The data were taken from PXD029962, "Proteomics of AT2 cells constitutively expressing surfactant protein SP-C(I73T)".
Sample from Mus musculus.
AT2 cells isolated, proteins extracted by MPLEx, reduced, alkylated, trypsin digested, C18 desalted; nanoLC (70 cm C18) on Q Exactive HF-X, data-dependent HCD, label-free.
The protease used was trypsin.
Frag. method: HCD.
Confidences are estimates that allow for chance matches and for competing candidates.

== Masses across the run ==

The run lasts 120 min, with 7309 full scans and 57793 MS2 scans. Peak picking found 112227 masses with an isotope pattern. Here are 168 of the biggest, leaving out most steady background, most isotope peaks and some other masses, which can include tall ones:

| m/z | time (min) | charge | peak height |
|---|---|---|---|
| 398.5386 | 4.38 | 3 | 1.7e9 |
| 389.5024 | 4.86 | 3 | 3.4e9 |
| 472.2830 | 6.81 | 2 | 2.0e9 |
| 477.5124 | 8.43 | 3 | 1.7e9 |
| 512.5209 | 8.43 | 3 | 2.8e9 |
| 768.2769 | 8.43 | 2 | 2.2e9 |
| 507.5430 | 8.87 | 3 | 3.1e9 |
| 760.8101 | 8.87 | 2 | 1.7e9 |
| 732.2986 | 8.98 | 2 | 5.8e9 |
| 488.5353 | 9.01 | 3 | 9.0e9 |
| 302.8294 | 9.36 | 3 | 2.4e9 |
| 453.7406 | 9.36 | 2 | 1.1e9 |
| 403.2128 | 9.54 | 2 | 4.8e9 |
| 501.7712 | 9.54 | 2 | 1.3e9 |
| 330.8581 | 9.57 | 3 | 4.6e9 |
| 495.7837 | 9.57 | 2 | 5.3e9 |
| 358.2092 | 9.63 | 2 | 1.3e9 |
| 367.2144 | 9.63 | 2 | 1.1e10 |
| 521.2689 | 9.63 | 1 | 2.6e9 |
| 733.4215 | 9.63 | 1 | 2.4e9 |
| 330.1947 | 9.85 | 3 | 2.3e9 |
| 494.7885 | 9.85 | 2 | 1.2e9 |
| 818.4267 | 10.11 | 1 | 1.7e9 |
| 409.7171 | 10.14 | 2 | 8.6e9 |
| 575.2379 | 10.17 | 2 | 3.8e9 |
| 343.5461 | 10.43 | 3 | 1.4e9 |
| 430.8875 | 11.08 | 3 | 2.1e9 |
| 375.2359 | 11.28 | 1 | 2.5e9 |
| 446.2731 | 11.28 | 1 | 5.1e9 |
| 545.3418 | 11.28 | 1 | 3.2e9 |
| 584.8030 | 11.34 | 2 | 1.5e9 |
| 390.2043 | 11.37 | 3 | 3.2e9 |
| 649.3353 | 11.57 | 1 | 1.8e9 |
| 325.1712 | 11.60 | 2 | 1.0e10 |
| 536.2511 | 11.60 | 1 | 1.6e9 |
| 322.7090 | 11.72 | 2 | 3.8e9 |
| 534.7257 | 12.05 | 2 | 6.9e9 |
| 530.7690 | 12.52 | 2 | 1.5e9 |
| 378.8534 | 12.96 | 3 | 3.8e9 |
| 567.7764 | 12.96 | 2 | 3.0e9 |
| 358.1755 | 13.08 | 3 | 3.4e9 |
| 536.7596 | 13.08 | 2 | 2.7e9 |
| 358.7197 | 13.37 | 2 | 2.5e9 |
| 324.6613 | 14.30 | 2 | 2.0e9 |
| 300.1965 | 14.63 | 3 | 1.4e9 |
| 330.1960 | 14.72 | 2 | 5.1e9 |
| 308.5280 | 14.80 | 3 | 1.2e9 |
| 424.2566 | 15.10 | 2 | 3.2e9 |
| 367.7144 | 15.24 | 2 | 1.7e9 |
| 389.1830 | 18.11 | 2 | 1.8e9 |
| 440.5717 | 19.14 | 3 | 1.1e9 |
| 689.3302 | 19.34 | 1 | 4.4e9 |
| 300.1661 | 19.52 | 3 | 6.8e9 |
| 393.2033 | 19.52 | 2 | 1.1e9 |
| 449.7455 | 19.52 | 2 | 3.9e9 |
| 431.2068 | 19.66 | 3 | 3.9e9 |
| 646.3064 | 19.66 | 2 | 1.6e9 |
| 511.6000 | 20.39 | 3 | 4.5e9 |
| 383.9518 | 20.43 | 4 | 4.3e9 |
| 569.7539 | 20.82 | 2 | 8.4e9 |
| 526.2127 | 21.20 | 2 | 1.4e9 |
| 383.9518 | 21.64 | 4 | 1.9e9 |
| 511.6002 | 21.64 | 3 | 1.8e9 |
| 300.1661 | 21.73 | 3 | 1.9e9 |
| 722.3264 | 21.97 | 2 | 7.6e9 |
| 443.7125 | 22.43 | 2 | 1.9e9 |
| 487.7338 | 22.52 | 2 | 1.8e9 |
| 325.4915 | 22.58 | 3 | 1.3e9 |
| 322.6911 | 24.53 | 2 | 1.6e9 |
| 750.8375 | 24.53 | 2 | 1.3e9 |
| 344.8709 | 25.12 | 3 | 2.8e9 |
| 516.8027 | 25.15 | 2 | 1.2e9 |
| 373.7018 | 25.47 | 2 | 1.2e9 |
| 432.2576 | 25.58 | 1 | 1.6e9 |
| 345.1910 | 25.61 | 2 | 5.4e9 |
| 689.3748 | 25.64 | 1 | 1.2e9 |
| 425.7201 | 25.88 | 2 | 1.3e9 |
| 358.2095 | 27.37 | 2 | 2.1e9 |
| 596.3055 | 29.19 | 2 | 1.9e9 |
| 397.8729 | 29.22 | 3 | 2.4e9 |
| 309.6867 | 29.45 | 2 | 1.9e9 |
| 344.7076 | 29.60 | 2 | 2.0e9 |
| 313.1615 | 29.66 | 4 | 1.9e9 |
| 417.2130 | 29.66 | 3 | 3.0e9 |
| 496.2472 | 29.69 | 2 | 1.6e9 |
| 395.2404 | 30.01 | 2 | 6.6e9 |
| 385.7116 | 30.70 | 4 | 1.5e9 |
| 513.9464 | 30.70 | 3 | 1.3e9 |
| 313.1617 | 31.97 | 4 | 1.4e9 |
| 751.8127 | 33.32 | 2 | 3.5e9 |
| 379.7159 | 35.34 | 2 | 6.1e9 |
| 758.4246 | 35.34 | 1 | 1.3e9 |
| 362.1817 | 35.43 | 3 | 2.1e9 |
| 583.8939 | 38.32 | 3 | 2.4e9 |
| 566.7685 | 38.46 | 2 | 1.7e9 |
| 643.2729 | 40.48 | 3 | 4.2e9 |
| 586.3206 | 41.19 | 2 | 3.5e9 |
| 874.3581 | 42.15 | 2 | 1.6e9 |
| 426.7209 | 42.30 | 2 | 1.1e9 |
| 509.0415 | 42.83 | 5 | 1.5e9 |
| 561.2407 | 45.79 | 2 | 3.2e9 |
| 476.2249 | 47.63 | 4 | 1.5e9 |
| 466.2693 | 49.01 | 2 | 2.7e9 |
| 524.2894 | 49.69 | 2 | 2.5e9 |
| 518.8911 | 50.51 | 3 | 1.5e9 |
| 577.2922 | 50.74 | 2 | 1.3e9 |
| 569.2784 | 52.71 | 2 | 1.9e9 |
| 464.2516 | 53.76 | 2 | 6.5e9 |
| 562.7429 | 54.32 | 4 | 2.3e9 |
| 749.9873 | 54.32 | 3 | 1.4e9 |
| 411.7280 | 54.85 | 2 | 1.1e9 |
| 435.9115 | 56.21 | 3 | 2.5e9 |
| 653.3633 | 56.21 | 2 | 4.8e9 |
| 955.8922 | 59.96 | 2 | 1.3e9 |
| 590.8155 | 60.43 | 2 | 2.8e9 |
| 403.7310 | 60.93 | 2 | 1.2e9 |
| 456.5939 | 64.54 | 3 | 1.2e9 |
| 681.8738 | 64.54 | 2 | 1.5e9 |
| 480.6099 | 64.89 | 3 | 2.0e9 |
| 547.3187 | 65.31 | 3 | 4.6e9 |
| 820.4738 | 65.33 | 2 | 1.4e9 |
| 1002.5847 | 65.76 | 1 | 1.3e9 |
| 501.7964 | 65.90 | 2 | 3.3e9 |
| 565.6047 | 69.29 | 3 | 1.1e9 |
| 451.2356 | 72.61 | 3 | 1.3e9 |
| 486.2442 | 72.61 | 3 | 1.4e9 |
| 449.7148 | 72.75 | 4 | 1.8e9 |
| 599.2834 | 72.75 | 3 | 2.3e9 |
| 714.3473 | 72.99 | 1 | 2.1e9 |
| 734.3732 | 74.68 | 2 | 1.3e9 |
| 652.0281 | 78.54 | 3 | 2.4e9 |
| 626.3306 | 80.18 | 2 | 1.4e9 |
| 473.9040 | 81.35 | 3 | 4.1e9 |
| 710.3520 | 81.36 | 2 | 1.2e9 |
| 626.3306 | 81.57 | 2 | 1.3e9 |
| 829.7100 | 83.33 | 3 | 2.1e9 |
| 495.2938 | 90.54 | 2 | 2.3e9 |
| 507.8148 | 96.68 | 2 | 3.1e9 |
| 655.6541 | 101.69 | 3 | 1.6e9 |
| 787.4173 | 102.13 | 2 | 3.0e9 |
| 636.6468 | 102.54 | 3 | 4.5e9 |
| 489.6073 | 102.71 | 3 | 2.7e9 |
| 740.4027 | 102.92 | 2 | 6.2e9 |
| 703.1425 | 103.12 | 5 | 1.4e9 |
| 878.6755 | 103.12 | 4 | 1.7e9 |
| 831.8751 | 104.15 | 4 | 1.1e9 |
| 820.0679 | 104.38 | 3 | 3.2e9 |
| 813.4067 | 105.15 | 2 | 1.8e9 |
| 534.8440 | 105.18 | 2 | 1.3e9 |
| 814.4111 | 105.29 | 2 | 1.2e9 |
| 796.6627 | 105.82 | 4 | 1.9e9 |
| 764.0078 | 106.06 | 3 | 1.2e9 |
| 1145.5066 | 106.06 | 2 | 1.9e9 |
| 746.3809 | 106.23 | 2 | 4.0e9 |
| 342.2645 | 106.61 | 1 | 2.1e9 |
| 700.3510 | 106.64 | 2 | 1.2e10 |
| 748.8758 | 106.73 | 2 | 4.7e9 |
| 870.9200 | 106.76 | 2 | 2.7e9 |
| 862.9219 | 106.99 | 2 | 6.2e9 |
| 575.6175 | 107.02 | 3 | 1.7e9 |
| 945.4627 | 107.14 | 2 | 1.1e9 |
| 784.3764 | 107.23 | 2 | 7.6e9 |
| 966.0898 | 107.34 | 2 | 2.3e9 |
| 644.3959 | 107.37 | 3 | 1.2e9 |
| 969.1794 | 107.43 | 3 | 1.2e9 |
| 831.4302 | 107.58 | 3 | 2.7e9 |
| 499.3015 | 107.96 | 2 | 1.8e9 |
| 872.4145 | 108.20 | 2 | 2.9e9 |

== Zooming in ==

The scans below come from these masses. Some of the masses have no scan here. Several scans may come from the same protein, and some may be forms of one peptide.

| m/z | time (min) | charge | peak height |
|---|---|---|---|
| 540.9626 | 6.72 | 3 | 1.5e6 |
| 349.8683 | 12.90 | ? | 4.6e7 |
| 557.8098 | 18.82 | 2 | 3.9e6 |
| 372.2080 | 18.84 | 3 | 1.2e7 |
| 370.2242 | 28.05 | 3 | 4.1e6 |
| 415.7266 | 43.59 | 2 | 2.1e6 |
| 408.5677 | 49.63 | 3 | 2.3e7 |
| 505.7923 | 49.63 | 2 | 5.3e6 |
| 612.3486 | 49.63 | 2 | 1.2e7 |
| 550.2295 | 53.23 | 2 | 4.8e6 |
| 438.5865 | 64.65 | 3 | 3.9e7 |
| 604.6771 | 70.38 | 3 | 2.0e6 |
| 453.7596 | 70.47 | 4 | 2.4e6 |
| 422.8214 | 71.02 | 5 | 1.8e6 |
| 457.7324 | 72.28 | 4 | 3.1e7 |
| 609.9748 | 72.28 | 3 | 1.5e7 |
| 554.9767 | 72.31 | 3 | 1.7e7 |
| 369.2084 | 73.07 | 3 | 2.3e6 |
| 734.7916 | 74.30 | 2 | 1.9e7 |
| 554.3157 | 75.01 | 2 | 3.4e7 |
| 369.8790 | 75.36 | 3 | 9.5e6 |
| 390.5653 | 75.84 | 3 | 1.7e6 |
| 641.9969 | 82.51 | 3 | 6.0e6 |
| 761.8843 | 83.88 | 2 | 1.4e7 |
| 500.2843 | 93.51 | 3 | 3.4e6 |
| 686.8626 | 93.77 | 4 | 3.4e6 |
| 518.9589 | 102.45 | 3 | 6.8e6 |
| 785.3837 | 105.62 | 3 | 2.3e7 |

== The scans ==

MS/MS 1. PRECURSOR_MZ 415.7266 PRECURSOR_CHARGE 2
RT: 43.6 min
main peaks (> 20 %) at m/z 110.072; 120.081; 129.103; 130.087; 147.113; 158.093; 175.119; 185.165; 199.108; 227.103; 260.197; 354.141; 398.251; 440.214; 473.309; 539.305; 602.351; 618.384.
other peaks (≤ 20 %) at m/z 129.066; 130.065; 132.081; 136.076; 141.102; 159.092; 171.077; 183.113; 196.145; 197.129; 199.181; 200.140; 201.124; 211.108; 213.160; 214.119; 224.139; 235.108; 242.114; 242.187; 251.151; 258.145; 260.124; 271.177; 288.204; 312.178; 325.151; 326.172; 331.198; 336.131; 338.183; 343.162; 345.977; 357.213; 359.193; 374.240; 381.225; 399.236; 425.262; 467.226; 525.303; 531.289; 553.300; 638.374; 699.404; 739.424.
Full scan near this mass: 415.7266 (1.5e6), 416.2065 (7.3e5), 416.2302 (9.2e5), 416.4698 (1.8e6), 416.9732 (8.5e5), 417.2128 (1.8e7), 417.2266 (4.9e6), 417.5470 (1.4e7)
Match: MPEVNIK (prob. 99%)
Source protein: AHNAK nucleoprotein (Ahnak, E9Q616)
What each peak is: 129.10 is y1-H2O, 130.09 is y1-NH3, 147.11 is y1, 242.19 is y2-H2O, 260.20 is y2, 357.21 is y3-NH3, 374.24 is y3, 473.31 is y4, 602.35 is y5, 699.40 is y6

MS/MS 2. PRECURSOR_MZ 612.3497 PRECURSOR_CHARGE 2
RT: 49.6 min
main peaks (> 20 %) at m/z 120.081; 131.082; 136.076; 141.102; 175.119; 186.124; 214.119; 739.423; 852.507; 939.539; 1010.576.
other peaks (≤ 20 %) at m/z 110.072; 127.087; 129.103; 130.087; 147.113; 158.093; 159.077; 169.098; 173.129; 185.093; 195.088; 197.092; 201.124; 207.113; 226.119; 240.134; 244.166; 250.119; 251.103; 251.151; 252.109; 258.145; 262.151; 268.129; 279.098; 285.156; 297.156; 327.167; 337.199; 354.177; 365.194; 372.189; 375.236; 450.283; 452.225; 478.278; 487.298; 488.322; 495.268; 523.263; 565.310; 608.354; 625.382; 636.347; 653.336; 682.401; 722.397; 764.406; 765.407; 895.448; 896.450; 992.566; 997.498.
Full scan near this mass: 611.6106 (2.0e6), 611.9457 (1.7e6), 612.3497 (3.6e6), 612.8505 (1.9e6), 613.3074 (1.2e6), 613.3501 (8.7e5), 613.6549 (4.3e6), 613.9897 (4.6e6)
Match: NVASLGGHIISR (prob. 99%)
Source protein: Aldehyde oxidase 3 (Aox3, G3X982)
What each peak is: 110.07 is imm. H, 131.08 is internal AS-CO, 158.09 is y1-NH3, 159.08 is internal AS, 173.13 is internal SL-CO, 175.12 is y1, 186.12 is a2, 195.09 is internal GH, 197.09 is b2-NH3, 201.12 is internal SL, 214.12 is b2, 240.13 is internal VAS-H2O, 251.15 is internal HI, 252.11 is internal GGH, 258.15 is internal VAS, 262.15 is y2, 268.13 is b3-NH3, 285.16 is b3, 354.18 is b4-H2O, 365.19 is internal LGGH, 372.19 is b4, 375.24 is y3, 488.32 is y4, 608.35 is y5-NH3, 625.38 is y5, 682.40 is y6, 722.40 is y7-NH3, 739.42 is y7, 852.51 is y8, 939.54 is y9, 992.57 is y10-H2O, 1010.58 is y10

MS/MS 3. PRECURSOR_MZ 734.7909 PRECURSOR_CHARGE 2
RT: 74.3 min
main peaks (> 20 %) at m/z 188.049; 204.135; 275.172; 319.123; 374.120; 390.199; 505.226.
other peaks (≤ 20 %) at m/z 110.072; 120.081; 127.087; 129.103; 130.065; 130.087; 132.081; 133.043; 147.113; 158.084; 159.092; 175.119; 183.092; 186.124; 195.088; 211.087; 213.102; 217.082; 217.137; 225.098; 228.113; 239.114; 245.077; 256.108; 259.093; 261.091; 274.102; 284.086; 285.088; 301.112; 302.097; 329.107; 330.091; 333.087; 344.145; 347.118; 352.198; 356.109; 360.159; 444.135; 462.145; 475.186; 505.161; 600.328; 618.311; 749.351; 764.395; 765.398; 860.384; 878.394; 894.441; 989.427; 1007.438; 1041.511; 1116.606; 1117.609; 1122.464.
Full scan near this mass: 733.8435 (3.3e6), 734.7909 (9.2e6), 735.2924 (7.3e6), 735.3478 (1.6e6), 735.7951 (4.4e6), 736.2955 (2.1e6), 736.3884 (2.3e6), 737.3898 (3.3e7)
Match: C[Carbamidomethyl]WDEEMLDDAGK (prob. 99%)
Source protein: Aldehyde oxidase 3 (Aox3, G3X982)
What each peak is: 129.10 is y1-H2O, 130.09 is y1-NH3, 133.04 is a1, 147.11 is y1, 159.09 is imm. W, 186.12 is y2-H2O, 204.14 is y2, 217.08 is internal DE-CO, 245.08 is internal DE, 259.09 is internal EE, 261.09 is internal EM, 275.17 is y3, 302.10 is internal DDA, 319.12 is a2, 329.11 is b2-H2O, 344.15 is internal LDD, 347.12 is b2, 356.11 is internal DEE-H2O, 360.16 is internal MLD, 374.12 is internal DEE, 390.20 is y4, 444.14 is b3-H2O, 462.15 is b3, 475.19 is internal MLDD, 505.16 is internal DEEM, 505.23 is y5, 618.31 is y6, 749.35 is y7, 860.38 is y8-H2O, 878.39 is y8, 989.43 is y9-H2O, 1007.44 is y9, 1122.46 is y10

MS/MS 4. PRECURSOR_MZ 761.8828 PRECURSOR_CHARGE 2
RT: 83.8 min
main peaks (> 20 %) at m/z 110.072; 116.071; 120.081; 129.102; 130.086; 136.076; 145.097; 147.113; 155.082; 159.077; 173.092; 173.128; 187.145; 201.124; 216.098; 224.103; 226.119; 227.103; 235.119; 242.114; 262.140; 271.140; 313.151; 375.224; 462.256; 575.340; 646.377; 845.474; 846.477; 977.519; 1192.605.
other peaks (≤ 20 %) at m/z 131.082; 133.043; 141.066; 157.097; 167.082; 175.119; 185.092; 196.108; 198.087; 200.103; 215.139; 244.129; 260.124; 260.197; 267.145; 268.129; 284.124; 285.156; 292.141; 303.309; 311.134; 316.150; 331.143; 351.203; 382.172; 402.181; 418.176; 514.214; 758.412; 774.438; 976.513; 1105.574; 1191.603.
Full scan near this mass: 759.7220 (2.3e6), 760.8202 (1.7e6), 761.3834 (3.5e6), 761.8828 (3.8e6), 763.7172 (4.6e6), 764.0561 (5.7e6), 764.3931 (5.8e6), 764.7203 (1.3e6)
Match: GTTASQMAQALSLDK via the M+1 peak (prob. 80%); GTTASQ[Deamidated]MAQALSLDK (prob. 10%)
Source protein: NK13 (Serpinb6b, O08804)
What each peak is for the first candidate: 129.10 is y1-H2O, 130.09 is y1-NH3, 131.08 is a2, 141.07 is b2-H2O, 147.11 is y1, 159.08 is b2, 242.11 is b3-H2O, 244.13 is y2-H2O, 260.12 is b3, 262.14 is y2, 271.14 is internal AQA, 313.15 is b4-H2O, 316.15 is internal SLD, 331.14 is internal QMA, 375.22 is y3, 402.18 is internal MAQA, 418.18 is internal ASQM, 462.26 is y4, 575.34 is y5, 646.38 is y6, 774.44 is y7, 845.47 is y8, 846.48 is y8 isotope, 976.51 is y9, 977.52 is y9 isotope, 1191.60 is y11, 1192.61 is y11 isotope

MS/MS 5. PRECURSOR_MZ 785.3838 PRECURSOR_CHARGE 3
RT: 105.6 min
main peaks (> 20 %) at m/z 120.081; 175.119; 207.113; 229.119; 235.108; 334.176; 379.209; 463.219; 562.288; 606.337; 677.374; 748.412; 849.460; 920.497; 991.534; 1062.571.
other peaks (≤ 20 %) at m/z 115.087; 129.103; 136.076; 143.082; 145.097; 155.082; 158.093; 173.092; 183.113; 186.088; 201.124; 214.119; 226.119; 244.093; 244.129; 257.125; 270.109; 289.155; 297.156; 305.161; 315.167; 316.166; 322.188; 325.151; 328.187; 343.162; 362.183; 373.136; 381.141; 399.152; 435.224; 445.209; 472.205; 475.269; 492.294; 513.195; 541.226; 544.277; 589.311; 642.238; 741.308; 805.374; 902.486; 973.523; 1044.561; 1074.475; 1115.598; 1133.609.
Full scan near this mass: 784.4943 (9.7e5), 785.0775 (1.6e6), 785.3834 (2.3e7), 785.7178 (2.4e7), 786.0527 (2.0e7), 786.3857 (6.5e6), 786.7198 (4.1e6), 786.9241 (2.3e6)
Match: SFVEVNEEGTEAAAATAANIGFR (prob. 99%)
Source protein: NK13 (Serpinb6b, O08804)
What each peak is: 115.09 is internal AA-CO, 120.08 is imm. F, 143.08 is internal AA, 145.10 is internal AT-CO, 155.08 is internal AT-H2O, 158.09 is y1-NH3, 173.09 is internal AT, 175.12 is y1, 186.09 is internal AN, 201.12 is internal VE-CO, 207.11 is a2, 214.12 is internal VN, 226.12 is internal AAT-H2O, 229.12 is internal VE, 235.11 is b2, 244.09 is internal NE, 244.13 is internal AAT, 257.13 is internal AAN, 305.16 is y2-NH3, 315.17 is internal AAAT, 316.17 is b3-H2O, 322.19 is y2, 325.15 is internal EVN-H2O, 328.19 is internal VEV, 334.18 is b3, 343.16 is internal EVN, 362.18 is y3-NH3, 373.14 is internal NEE, 379.21 is y3, 435.22 is a4, 445.21 is b4-H2O, 463.22 is b4, 472.21 is internal EVNE, 475.27 is y4-NH3, 492.29 is y4, 544.28 is b5-H2O, 562.29 is b5, 589.31 is y5-NH3, 606.34 is y5, 677.37 is y6, 748.41 is y7, 805.37 is b7, 849.46 is y8, 902.49 is y9-H2O, 920.50 is y9, 973.52 is y10-H2O, 991.53 is y10, 1044.56 is y11-H2O, 1062.57 is y11, 1074.48 is b10-H2O, 1115.60 is y12-H2O, 1133.61 is y12

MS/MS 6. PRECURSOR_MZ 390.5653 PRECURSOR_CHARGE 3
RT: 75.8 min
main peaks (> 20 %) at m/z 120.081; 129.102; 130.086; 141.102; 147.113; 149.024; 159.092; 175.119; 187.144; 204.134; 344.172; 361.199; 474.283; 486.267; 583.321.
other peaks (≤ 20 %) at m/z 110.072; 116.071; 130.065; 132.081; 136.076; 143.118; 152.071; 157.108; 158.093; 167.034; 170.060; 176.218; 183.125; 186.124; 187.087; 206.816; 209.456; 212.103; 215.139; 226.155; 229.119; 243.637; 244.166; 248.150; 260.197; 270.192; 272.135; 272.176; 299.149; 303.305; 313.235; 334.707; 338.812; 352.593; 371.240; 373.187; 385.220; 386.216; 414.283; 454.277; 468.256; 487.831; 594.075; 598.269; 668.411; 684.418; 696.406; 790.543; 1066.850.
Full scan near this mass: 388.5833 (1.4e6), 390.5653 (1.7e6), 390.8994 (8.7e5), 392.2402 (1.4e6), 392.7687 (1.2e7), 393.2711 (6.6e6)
Match: TIRDPILWR (prob. 99%)
Source protein: F-box only protein 4 (Fbxo4, Q8CHQ0)
What each peak is: 157.11 is y1-H2O, 158.09 is y1-NH3, 159.09 is imm. W, 175.12 is y1, 186.12 is b3^2, 187.14 is a2, 215.14 is b2, 243.64 is b4^2, 270.19 is internal IR, 272.14 is internal RD, 344.17 is y2-NH3, 361.20 is y2, 371.24 is b3, 385.22 is internal IRD, 468.26 is b4-H2O, 474.28 is y3, 486.27 is b4, 583.32 is b5, 668.41 is a6, 684.42 is y5, 696.41 is b6

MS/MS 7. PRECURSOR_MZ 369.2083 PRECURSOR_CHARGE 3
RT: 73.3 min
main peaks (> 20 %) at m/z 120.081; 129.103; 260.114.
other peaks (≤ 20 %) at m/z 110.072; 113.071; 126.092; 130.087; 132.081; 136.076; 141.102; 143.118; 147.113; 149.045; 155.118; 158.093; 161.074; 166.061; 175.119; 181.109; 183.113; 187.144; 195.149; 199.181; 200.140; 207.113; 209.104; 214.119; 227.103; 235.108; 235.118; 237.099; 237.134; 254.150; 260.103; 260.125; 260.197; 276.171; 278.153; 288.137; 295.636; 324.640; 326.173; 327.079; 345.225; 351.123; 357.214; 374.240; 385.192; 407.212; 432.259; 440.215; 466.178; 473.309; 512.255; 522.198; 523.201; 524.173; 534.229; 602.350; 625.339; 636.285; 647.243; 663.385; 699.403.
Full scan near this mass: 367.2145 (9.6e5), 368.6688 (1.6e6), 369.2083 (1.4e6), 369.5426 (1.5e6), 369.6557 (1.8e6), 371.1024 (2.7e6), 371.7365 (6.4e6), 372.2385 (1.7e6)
Relative to scan 1, this peptide measures about 275.16 Da heavier. The peaks in common include that scan's y1, y2, y3, y4, y5 and y6.
Match: FKMPEVNIK (prob. 99%)
Source protein: AHNAK nucleoprotein (Ahnak, E9Q616)
What each peak is: 120.08 is imm. F, 129.10 is y1-H2O, 130.09 is y1-NH3, 147.11 is y1, 260.20 is y2, 276.17 is b2, 326.17 is internal PEV, 357.21 is y3-NH3, 374.24 is y3, 407.21 is b3, 440.22 is internal PEVN, 473.31 is y4, 602.35 is y5, 699.40 is y6

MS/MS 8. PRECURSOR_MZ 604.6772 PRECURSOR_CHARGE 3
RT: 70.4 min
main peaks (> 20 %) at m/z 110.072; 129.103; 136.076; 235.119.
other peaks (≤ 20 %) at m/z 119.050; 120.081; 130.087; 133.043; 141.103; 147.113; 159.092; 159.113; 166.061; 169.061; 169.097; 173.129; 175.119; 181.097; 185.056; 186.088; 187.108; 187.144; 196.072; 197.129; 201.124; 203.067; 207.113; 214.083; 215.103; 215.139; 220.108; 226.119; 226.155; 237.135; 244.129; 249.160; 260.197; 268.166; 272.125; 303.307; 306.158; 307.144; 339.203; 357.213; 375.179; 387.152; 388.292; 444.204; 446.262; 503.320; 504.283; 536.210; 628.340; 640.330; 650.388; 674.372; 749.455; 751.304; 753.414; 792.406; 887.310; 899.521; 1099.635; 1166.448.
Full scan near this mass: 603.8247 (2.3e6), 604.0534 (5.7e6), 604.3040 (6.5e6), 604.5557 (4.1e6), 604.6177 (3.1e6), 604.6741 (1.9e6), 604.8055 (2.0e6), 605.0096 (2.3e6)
Match: VKGDVDVSLPKVEGEIK (prob. 90%)
Source protein: AHNAK nucleoprotein (Ahnak, E9Q616)
What each peak is: 129.10 is y1-H2O, 130.09 is y1-NH3, 147.11 is y1, 260.20 is y2, 268.17 is b3-NH3, 446.26 is y4, 674.37 is y6, 899.52 is y8, 1099.64 is y10

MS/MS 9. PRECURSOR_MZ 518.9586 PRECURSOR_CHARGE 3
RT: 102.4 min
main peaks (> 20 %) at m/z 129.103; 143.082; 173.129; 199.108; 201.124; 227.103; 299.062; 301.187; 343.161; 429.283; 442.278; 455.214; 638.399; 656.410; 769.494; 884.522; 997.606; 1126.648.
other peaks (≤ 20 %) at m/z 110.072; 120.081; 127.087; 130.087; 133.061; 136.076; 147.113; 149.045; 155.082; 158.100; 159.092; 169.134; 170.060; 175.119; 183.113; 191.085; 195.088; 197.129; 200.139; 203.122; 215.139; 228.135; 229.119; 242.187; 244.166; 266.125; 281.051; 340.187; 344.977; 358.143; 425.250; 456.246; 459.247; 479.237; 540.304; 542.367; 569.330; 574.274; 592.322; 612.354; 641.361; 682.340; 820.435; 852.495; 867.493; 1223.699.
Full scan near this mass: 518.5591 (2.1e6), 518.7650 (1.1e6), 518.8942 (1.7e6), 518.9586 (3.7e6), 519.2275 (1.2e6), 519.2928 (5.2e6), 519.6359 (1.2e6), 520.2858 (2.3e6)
Match: ISMPEIDLNLKGPK (prob. 99%)
Source protein: AHNAK nucleoprotein (Ahnak, E9Q616)
What each peak is: 129.10 is y1-H2O, 130.09 is y1-NH3, 147.11 is y1, 173.13 is a2, 183.11 is b2-H2O, 201.12 is b2, 244.17 is y2, 301.19 is y3, 340.19 is internal PEI, 343.16 is internal DLN, 358.14 is internal MPE, 429.28 is y4, 455.21 is internal PEID, 456.25 is internal IDLN, 542.37 is y5, 612.35 is y11^2, 656.41 is y6, 682.34 is internal PEIDLN, 769.49 is y7, 867.49 is y8-NH3, 884.52 is y8, 997.61 is y9, 1126.65 is y10, 1223.70 is y11

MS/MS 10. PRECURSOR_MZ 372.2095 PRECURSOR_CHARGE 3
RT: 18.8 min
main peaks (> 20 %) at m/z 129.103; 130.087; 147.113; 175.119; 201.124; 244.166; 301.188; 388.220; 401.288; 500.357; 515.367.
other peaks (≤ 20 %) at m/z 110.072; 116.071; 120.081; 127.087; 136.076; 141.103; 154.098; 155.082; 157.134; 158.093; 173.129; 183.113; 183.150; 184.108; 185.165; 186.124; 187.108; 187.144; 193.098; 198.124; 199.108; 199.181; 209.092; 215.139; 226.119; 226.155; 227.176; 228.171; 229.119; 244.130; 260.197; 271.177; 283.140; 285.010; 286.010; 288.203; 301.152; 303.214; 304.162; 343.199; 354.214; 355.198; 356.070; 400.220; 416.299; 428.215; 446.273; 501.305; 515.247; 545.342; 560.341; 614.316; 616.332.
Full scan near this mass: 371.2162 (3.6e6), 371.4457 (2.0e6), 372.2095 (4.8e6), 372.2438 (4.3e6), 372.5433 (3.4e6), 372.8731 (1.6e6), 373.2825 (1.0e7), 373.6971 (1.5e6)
Match: VKGDVDISGPK (prob. 99%)
Source protein: AHNAK nucleoprotein (Ahnak, E9Q616)
What each peak is: 129.10 is y1-H2O, 130.09 is y1-NH3, 147.11 is y1, 226.16 is y2-H2O, 228.17 is b2, 244.17 is y2, 301.15 is internal KGD, 301.19 is y3, 355.20 is b7-H2O^2, 388.22 is y4, 400.22 is b4, 501.31 is y5, 614.32 is b6, 616.33 is y6

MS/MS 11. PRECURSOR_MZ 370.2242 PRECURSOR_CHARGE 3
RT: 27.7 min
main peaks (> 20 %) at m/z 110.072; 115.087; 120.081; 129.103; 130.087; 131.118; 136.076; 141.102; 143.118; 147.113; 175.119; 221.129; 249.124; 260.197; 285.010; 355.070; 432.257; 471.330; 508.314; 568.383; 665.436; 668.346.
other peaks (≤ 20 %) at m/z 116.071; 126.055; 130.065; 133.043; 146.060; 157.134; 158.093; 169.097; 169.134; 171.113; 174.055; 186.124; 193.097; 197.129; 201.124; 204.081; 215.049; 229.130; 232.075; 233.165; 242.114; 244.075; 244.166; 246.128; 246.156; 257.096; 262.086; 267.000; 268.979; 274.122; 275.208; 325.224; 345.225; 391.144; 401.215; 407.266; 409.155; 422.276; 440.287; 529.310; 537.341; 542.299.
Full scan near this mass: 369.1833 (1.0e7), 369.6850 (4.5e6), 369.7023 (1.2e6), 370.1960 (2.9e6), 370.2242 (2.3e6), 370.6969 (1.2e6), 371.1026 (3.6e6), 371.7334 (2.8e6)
Match: AVLC[Carbamidomethyl]PPPVKK (prob. 95%)
Source protein: Ras-related C3 botulinum toxin substrate 1 (Rac1, P63001) (or a close relative)
What each peak is: 129.10 is y1-H2O, 130.09 is y1-NH3, 133.04 is imm. C(cam), 143.12 is a2, 147.11 is y1, 171.11 is b2, 275.21 is y2, 325.22 is internal PVK, 422.28 is internal PPVK, 471.33 is y4, 568.38 is y5, 665.44 is y6

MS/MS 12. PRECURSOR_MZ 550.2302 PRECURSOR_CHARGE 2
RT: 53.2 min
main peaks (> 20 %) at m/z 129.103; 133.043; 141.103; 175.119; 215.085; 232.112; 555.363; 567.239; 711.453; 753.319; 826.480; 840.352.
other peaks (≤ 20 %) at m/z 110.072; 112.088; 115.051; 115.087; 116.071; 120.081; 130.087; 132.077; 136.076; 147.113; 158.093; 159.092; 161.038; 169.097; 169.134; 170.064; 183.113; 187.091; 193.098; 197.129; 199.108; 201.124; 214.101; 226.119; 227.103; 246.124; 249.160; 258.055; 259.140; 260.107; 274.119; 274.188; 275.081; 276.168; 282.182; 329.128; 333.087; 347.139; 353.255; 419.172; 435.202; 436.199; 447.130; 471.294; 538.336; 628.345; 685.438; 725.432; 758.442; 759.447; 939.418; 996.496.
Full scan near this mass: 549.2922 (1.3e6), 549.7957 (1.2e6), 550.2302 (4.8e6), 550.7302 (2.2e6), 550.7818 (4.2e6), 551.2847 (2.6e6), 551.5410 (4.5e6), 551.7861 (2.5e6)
Match: C[Carbamidomethyl]VSWMC[Carbamidomethyl]TR (prob. 99%)
Source protein: WD repeat and FYVE domain-containing protein 1 (Wdfy1, E9Q4P1)
What each peak is: 112.09 is imm. R-NH3, 133.04 is a1, 158.09 is y1-NH3, 159.09 is imm. W, 175.12 is y1, 232.11 is a2, 246.12 is internal SW-CO, 259.14 is y2-NH3, 260.11 is b2, 274.12 is internal SW, 276.17 is y2, 329.13 is b3-H2O, 347.14 is b3, 419.17 is y3-NH3, 436.20 is y3, 567.24 is y4, 753.32 is y5, 840.35 is y6, 939.42 is y7
Likely also present: NC[Carbamidomethyl]DGVPALVR [z=2] - 274.19 is y2, 275.08 is b2, 447.13 is b4, 555.36 is y5, 711.45 is y7, 826.48 is y8

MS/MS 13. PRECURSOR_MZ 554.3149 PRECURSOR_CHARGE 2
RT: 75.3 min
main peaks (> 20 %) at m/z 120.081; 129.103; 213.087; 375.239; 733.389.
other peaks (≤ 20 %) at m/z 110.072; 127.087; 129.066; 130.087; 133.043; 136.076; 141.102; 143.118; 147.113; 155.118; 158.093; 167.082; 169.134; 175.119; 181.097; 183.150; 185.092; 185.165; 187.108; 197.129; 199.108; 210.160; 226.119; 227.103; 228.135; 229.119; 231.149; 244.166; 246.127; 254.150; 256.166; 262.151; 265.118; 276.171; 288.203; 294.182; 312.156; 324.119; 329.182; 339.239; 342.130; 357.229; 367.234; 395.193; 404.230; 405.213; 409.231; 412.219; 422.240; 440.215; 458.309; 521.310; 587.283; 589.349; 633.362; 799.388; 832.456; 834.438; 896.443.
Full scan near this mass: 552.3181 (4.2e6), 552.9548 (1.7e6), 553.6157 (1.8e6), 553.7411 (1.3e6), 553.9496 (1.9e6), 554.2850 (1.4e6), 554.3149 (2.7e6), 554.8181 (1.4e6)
Match: FKVPDVQFK (prob. 99%)
Source protein: AHNAK nucleoprotein (Ahnak, E9Q616)
What each peak is: 120.08 is imm. F, 129.10 is y1-H2O, 130.09 is y1-NH3, 147.11 is y1, 228.14 is b4-NH3^2, 276.17 is b2, 294.18 is y2, 312.16 is internal VPD, 357.23 is b3-H2O, 375.24 is b3, 404.23 is y3-H2O, 405.21 is y3-NH3, 422.24 is y3, 440.22 is internal PDVQ, 521.31 is y4, 587.28 is internal PDVQF, 733.39 is y6, 832.46 is y7

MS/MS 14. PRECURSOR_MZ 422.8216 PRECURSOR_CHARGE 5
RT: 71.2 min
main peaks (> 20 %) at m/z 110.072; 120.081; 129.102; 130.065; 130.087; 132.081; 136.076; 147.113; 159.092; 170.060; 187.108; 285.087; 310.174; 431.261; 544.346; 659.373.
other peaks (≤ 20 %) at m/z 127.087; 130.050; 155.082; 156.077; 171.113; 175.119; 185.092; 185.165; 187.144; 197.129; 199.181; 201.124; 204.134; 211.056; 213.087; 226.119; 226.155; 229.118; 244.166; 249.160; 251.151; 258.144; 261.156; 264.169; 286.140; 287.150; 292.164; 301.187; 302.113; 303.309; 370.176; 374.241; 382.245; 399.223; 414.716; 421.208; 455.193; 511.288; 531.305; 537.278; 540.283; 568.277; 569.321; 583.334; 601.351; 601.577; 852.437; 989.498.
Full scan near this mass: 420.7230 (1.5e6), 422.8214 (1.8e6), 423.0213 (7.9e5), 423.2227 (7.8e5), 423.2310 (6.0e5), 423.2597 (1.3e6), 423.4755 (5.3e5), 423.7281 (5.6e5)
Match: GPKVEAPDVEVHGPDWHLK (prob. 90%)
Source protein: AHNAK nucleoprotein (Ahnak, E9Q616)
What each peak is: 110.07 is imm. H, 127.09 is a2, 129.10 is y1-H2O, 130.09 is y1-NH3, 147.11 is y1, 155.08 is b2, 159.09 is imm. W, 382.25 is b4, 511.29 is b5, 583.33 is y4, 852.44 is y7, 989.50 is y8

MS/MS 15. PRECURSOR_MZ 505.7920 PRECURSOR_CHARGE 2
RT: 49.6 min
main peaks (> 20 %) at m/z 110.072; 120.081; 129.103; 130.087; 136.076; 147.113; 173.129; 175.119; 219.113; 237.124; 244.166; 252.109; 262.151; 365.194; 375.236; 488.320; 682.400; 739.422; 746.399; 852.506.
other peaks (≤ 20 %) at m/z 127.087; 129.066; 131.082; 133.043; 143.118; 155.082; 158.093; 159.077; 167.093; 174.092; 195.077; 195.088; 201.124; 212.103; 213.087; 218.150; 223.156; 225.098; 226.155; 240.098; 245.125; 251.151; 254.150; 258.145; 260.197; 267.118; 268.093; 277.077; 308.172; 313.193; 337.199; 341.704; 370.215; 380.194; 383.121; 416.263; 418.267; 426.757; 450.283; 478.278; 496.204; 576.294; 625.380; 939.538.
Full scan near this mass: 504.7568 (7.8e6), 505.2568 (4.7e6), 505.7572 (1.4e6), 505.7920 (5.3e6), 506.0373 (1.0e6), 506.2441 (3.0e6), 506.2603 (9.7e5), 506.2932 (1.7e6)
Compared with scan 2, the neutral mass is about 213.12 Da lighter. The two peak together, so the shorter may have broken off the longer in the ion source. The peaks in common include scan 2's y2, y3, y4, y5, y6, y7, y8 and y9. Moved by the same mass: scan 2's b4 to 159.08 (b2 here).
Match: ASLGGHIISR (prob. 99%)
Source protein: Aldehyde oxidase 3 (Aox3, G3X982)
What each peak is: 110.07 is imm. H, 131.08 is a2, 158.09 is y1-NH3, 159.08 is b2, 167.09 is internal GH-CO, 173.13 is internal SL-CO, 175.12 is y1, 195.09 is internal GH, 201.12 is internal SL, 223.16 is internal HI-CO, 244.17 is a3, 245.13 is y2-NH3, 251.15 is internal HI, 252.11 is internal GGH, 254.15 is b3-H2O, 258.15 is internal SLG, 262.15 is y2, 308.17 is internal GHI, 313.19 is y5^2, 341.70 is y6^2, 365.19 is internal LGGH, 370.22 is y7^2, 375.24 is y3, 426.76 is y8^2, 488.32 is y4, 625.38 is y5, 682.40 is y6, 739.42 is y7, 852.51 is y8, 939.54 is y9

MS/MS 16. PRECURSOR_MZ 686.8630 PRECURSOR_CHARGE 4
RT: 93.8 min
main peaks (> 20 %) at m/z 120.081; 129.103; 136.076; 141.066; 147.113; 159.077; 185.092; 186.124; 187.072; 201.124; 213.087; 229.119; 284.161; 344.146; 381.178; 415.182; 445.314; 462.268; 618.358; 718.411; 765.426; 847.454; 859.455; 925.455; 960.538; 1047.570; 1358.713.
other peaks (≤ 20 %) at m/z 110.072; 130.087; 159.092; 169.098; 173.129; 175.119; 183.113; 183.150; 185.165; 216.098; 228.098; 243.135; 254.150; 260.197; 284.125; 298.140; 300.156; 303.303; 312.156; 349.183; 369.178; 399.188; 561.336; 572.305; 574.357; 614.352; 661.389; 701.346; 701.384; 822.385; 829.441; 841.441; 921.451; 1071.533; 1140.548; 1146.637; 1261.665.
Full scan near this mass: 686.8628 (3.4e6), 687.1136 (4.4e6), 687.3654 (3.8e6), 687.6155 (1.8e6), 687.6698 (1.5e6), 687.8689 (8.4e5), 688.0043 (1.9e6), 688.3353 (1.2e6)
Match: ADLDISGTKVEVSAPDVSIEGSEGKLK (prob. 99%)
Source protein: AHNAK nucleoprotein (Ahnak, E9Q616)
What each peak is: 129.10 is y1-H2O, 130.09 is y1-NH3, 147.11 is y1, 159.08 is a2, 187.07 is b2, 260.20 is y2, 284.13 is internal APD, 300.16 is b3, 312.16 is internal PDV, 344.15 is internal DLD, 399.19 is internal PDVS, 415.18 is b4, 445.31 is y4, 574.36 is y5, 661.39 is y6, 701.38 is y7-NH3, 718.41 is y7, 829.44 is y8-H2O, 847.45 is y8, 960.54 is y9, 1047.57 is y10, 1146.64 is y11, 1261.67 is y12, 1358.71 is y13

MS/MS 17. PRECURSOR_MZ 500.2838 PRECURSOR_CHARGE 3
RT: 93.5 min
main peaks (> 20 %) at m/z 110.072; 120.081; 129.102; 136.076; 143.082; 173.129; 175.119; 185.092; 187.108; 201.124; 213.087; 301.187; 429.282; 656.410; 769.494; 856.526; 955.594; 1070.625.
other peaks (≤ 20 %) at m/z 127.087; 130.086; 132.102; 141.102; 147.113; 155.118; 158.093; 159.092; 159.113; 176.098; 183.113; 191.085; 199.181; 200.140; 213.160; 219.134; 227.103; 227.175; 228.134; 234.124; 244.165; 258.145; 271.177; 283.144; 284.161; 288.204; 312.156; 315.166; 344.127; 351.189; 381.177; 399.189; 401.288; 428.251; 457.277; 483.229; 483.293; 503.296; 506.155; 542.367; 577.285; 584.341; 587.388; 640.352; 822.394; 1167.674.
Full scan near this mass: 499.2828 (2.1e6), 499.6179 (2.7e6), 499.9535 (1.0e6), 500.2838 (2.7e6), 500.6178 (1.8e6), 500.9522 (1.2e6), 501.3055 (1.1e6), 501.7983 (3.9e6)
Match: ISMPDVSLNLKGPK (prob. 99%)
Source protein: AHNAK nucleoprotein (Ahnak, E9Q616)
What each peak is: 129.10 is y1-H2O, 130.09 is y1-NH3, 147.11 is y1, 173.13 is a2, 183.11 is b2-H2O, 201.12 is b2, 244.17 is y2, 284.16 is y3-NH3, 301.19 is y3, 312.16 is internal PDV, 315.17 is internal SLN, 344.13 is internal MPD, 399.19 is internal PDVS, 428.25 is internal SLNL, 429.28 is y4, 542.37 is y5, 584.34 is y11^2, 656.41 is y6, 769.49 is y7, 856.53 is y8, 955.59 is y9, 1070.63 is y10, 1167.67 is y11

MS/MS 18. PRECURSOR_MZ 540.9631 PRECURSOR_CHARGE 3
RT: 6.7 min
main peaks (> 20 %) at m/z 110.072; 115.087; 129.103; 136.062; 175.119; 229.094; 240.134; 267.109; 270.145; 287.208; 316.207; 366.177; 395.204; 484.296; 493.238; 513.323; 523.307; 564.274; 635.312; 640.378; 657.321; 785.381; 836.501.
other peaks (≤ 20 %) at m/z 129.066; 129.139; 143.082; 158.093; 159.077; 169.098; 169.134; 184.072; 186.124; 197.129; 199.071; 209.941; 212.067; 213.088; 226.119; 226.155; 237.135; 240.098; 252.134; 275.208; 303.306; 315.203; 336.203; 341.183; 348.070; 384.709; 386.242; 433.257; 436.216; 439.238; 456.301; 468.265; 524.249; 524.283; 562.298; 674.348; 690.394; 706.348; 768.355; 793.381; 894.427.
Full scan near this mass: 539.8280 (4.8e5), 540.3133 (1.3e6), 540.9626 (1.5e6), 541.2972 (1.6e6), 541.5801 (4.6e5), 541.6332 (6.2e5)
Match: KPQSSEQPVVHEKK (prob. 90%)
Source protein: Calpastatin (Cast, P51125)
What each peak is: 110.07 is imm. H, 129.10 is y1-H2O, 169.10 is b3-NH3^2, 226.16 is b2, 275.21 is y2, 336.20 is b3-H2O, 386.24 is y3-H2O, 524.28 is y4-NH3, 640.38 is y5, 657.32 is b6, 768.36 is b7-NH3, 785.38 is b7, 836.50 is y7

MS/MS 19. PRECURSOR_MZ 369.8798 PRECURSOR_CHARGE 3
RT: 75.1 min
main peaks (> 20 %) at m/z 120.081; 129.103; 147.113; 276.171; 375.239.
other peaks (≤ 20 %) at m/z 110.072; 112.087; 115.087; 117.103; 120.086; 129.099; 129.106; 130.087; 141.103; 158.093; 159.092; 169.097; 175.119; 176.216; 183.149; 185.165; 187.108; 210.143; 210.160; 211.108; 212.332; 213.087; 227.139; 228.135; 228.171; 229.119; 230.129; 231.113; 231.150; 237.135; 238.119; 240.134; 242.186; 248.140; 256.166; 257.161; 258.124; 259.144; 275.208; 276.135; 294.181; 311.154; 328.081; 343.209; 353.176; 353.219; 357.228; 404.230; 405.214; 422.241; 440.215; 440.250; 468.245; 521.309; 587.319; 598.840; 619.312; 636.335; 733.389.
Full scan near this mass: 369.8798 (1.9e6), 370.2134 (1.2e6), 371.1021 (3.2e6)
The same neutral mass as scan 13, in a different charge state and at about the same time. Recurring here: that scan's b2, b3, y1, y2, y3, y4 and y6.
Match: FKVPDVQFK (prob. 99%)
Source protein: AHNAK nucleoprotein (Ahnak, E9Q616)
What each peak is: 120.08 is imm. F, 129.10 is y1-H2O, 130.09 is y1-NH3, 147.11 is y1, 213.09 is internal PD, 228.14 is b4-NH3^2, 228.17 is internal KV, 248.14 is internal QF-CO, 259.14 is b2-NH3, 276.14 is internal QF, 276.17 is b2, 294.18 is y2, 357.23 is b3-H2O, 375.24 is b3, 404.23 is y3-H2O, 405.21 is y3-NH3, 422.24 is y3, 440.22 is internal PDVQ, 440.25 is internal KVPD, 521.31 is y4, 587.32 is b5, 619.31 is y5-NH3, 636.34 is y5, 733.39 is y6

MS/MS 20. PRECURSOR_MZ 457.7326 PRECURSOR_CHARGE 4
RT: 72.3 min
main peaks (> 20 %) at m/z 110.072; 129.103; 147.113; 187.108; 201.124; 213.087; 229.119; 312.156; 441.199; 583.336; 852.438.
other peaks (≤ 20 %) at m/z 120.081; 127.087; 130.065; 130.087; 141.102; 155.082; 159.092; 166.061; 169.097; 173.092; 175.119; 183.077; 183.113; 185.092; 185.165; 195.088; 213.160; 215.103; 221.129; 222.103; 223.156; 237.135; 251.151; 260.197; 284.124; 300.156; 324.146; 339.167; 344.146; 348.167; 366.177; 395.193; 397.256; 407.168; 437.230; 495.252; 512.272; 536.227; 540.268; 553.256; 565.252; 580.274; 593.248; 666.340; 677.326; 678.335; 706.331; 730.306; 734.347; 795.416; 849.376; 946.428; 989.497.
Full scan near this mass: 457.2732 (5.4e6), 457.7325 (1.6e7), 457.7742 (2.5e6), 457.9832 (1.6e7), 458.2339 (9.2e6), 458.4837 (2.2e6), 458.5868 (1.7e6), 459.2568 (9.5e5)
Relative to scan 14, the neutral mass is about 282.17 Da lighter. Recurring here: scan 14's y1, y4, y7 and y8. Shifted by that mass: that scan's b5 to 229.12 (b2 here).
Match: VEAPDVEVHGPDWHLK (prob. 99%)
Source protein: AHNAK nucleoprotein (Ahnak, E9Q616)
What each peak is: 110.07 is imm. H, 127.09 is internal GP-CO, 129.10 is y1-H2O, 130.09 is y1-NH3, 141.10 is internal AP-CO, 147.11 is y1, 155.08 is internal GP, 159.09 is imm. W, 169.10 is internal AP, 185.09 is internal PD-CO, 187.11 is internal DV-CO, 195.09 is internal HG, 201.12 is a2, 213.09 is internal PD, 215.10 is internal DV, 223.16 is internal HL-CO, 229.12 is b2, 237.14 is internal VH, 251.15 is internal HL, 260.20 is y2, 284.12 is internal APD, 300.16 is b3, 312.16 is internal PDV, 324.15 is internal WH, 344.15 is internal DVE, 348.17 is internal EVH-H2O, 366.18 is internal EVH, 397.26 is y3, 407.17 is internal HGPD, 437.23 is internal WHL, 441.20 is internal PDVE, 495.25 is y8^2, 536.23 is internal PDWH, 540.27 is internal PDVEV, 583.34 is y4, 677.33 is internal PDVEVH, 795.42 is y6, 852.44 is y7, 989.50 is y8

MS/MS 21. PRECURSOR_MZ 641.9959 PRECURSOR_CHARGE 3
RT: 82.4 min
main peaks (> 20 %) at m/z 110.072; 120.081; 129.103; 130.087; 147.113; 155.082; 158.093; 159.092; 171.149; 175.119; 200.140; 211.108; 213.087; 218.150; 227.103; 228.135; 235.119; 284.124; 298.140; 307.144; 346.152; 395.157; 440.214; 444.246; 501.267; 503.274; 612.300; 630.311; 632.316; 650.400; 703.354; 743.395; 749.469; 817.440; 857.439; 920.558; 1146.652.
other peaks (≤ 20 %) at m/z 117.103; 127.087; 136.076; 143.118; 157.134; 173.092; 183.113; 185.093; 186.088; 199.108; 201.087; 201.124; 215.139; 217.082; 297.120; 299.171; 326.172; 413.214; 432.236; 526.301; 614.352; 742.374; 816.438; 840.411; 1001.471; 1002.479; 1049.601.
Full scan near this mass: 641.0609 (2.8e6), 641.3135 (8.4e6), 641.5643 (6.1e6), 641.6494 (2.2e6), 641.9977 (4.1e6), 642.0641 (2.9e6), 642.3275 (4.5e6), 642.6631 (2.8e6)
Match: VQANLDTPDINIEGPEAK (prob. 99%)
Source protein: AHNAK nucleoprotein (Ahnak, E9Q616)
What each peak is: 129.10 is y1-H2O, 130.09 is y1-NH3, 147.11 is y1, 200.14 is a2, 201.12 is y2-NH3, 211.11 is b2-NH3, 218.15 is y2, 228.14 is b2, 284.12 is internal EGP, 298.14 is internal PEA, 299.17 is b3, 307.14 is y6-NH3^2, 326.17 is internal PDI, 413.21 is b4, 440.21 is internal PDIN, 444.25 is y4, 501.27 is y5, 526.30 is b5, 612.30 is y6-H2O, 630.31 is y6, 742.37 is b7, 743.40 is y7, 840.41 is y8-NH3, 857.44 is y8

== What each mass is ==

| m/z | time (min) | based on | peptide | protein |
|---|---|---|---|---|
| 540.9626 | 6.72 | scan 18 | KPQSSEQPVVHEKK | Cast |
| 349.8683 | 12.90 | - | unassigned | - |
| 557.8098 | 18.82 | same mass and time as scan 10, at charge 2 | VKGDVDISGPK | Ahnak |
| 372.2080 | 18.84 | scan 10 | VKGDVDISGPK | Ahnak |
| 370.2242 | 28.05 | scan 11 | AVLC[Carbamidomethyl]PPPVKK | Rac1 (or a close relative) |
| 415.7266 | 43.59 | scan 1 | MPEVNIK | Ahnak |
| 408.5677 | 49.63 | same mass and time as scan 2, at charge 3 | NVASLGGHIISR | Aox3 |
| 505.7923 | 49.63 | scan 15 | ASLGGHIISR | Aox3 |
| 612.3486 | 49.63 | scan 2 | NVASLGGHIISR | Aox3 |
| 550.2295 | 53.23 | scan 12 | C[Carbamidomethyl]VSWMC[Carbamidomethyl]TR | Wdfy1 |
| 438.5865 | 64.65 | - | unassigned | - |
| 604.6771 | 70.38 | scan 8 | VKGDVDVSLPKVEGEIK | Ahnak |
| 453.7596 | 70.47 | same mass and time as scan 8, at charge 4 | VKGDVDVSLPKVEGEIK | Ahnak |
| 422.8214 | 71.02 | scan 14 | GPKVEAPDVEVHGPDWHLK | Ahnak |
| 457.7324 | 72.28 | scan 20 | VEAPDVEVHGPDWHLK | Ahnak |
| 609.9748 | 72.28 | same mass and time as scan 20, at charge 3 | VEAPDVEVHGPDWHLK | Ahnak |
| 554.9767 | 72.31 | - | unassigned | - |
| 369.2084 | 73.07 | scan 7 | FKMPEVNIK | Ahnak |
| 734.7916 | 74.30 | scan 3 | C[Carbamidomethyl]WDEEMLDDAGK | Aox3 |
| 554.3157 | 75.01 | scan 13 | FKVPDVQFK | Ahnak |
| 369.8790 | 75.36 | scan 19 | FKVPDVQFK | Ahnak |
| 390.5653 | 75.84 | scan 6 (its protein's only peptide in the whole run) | TIRDPILWR | Fbxo4 (rests on one peptide) |
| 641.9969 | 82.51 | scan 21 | VQANLDTPDINIEGPEAK | Ahnak |
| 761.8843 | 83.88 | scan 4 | GTTASQMAQALSLDK via the M+1 peak (uncertain) | Serpinb6b |
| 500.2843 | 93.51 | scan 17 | ISMPDVSLNLKGPK | Ahnak |
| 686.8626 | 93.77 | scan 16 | ADLDISGTKVEVSAPDVSIEGSEGKLK | Ahnak |
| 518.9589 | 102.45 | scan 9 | ISMPEIDLNLKGPK | Ahnak |
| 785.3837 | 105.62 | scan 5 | SFVEVNEEGTEAAAATAANIGFR | Serpinb6b |

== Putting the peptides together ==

- Scans 1, 7, 8, 9, 10, 13, 14, 16, 17, 19, 20 and 21: 11 peptides of AHNAK nucleoprotein (Ahnak, E9Q616). These scans cover residues 775-801, 1572-1585, 1610-1628, 2579-2595, 2935-2943, 3035-3045, 4035-4048, 4285-4293 and 4944-4961 of its 5656 residues.
- Scans 2, 3 and 15: 3 peptides of Aldehyde oxidase 3 (Aox3, G3X982). These scans cover residues 351-362 and 484-495 of its 1335 residues.
- Scans 4 and 5: 2 peptides of NK13 (Serpinb6b, O08804). These scans cover residues 47-61 and 322-344 of its 377 residues.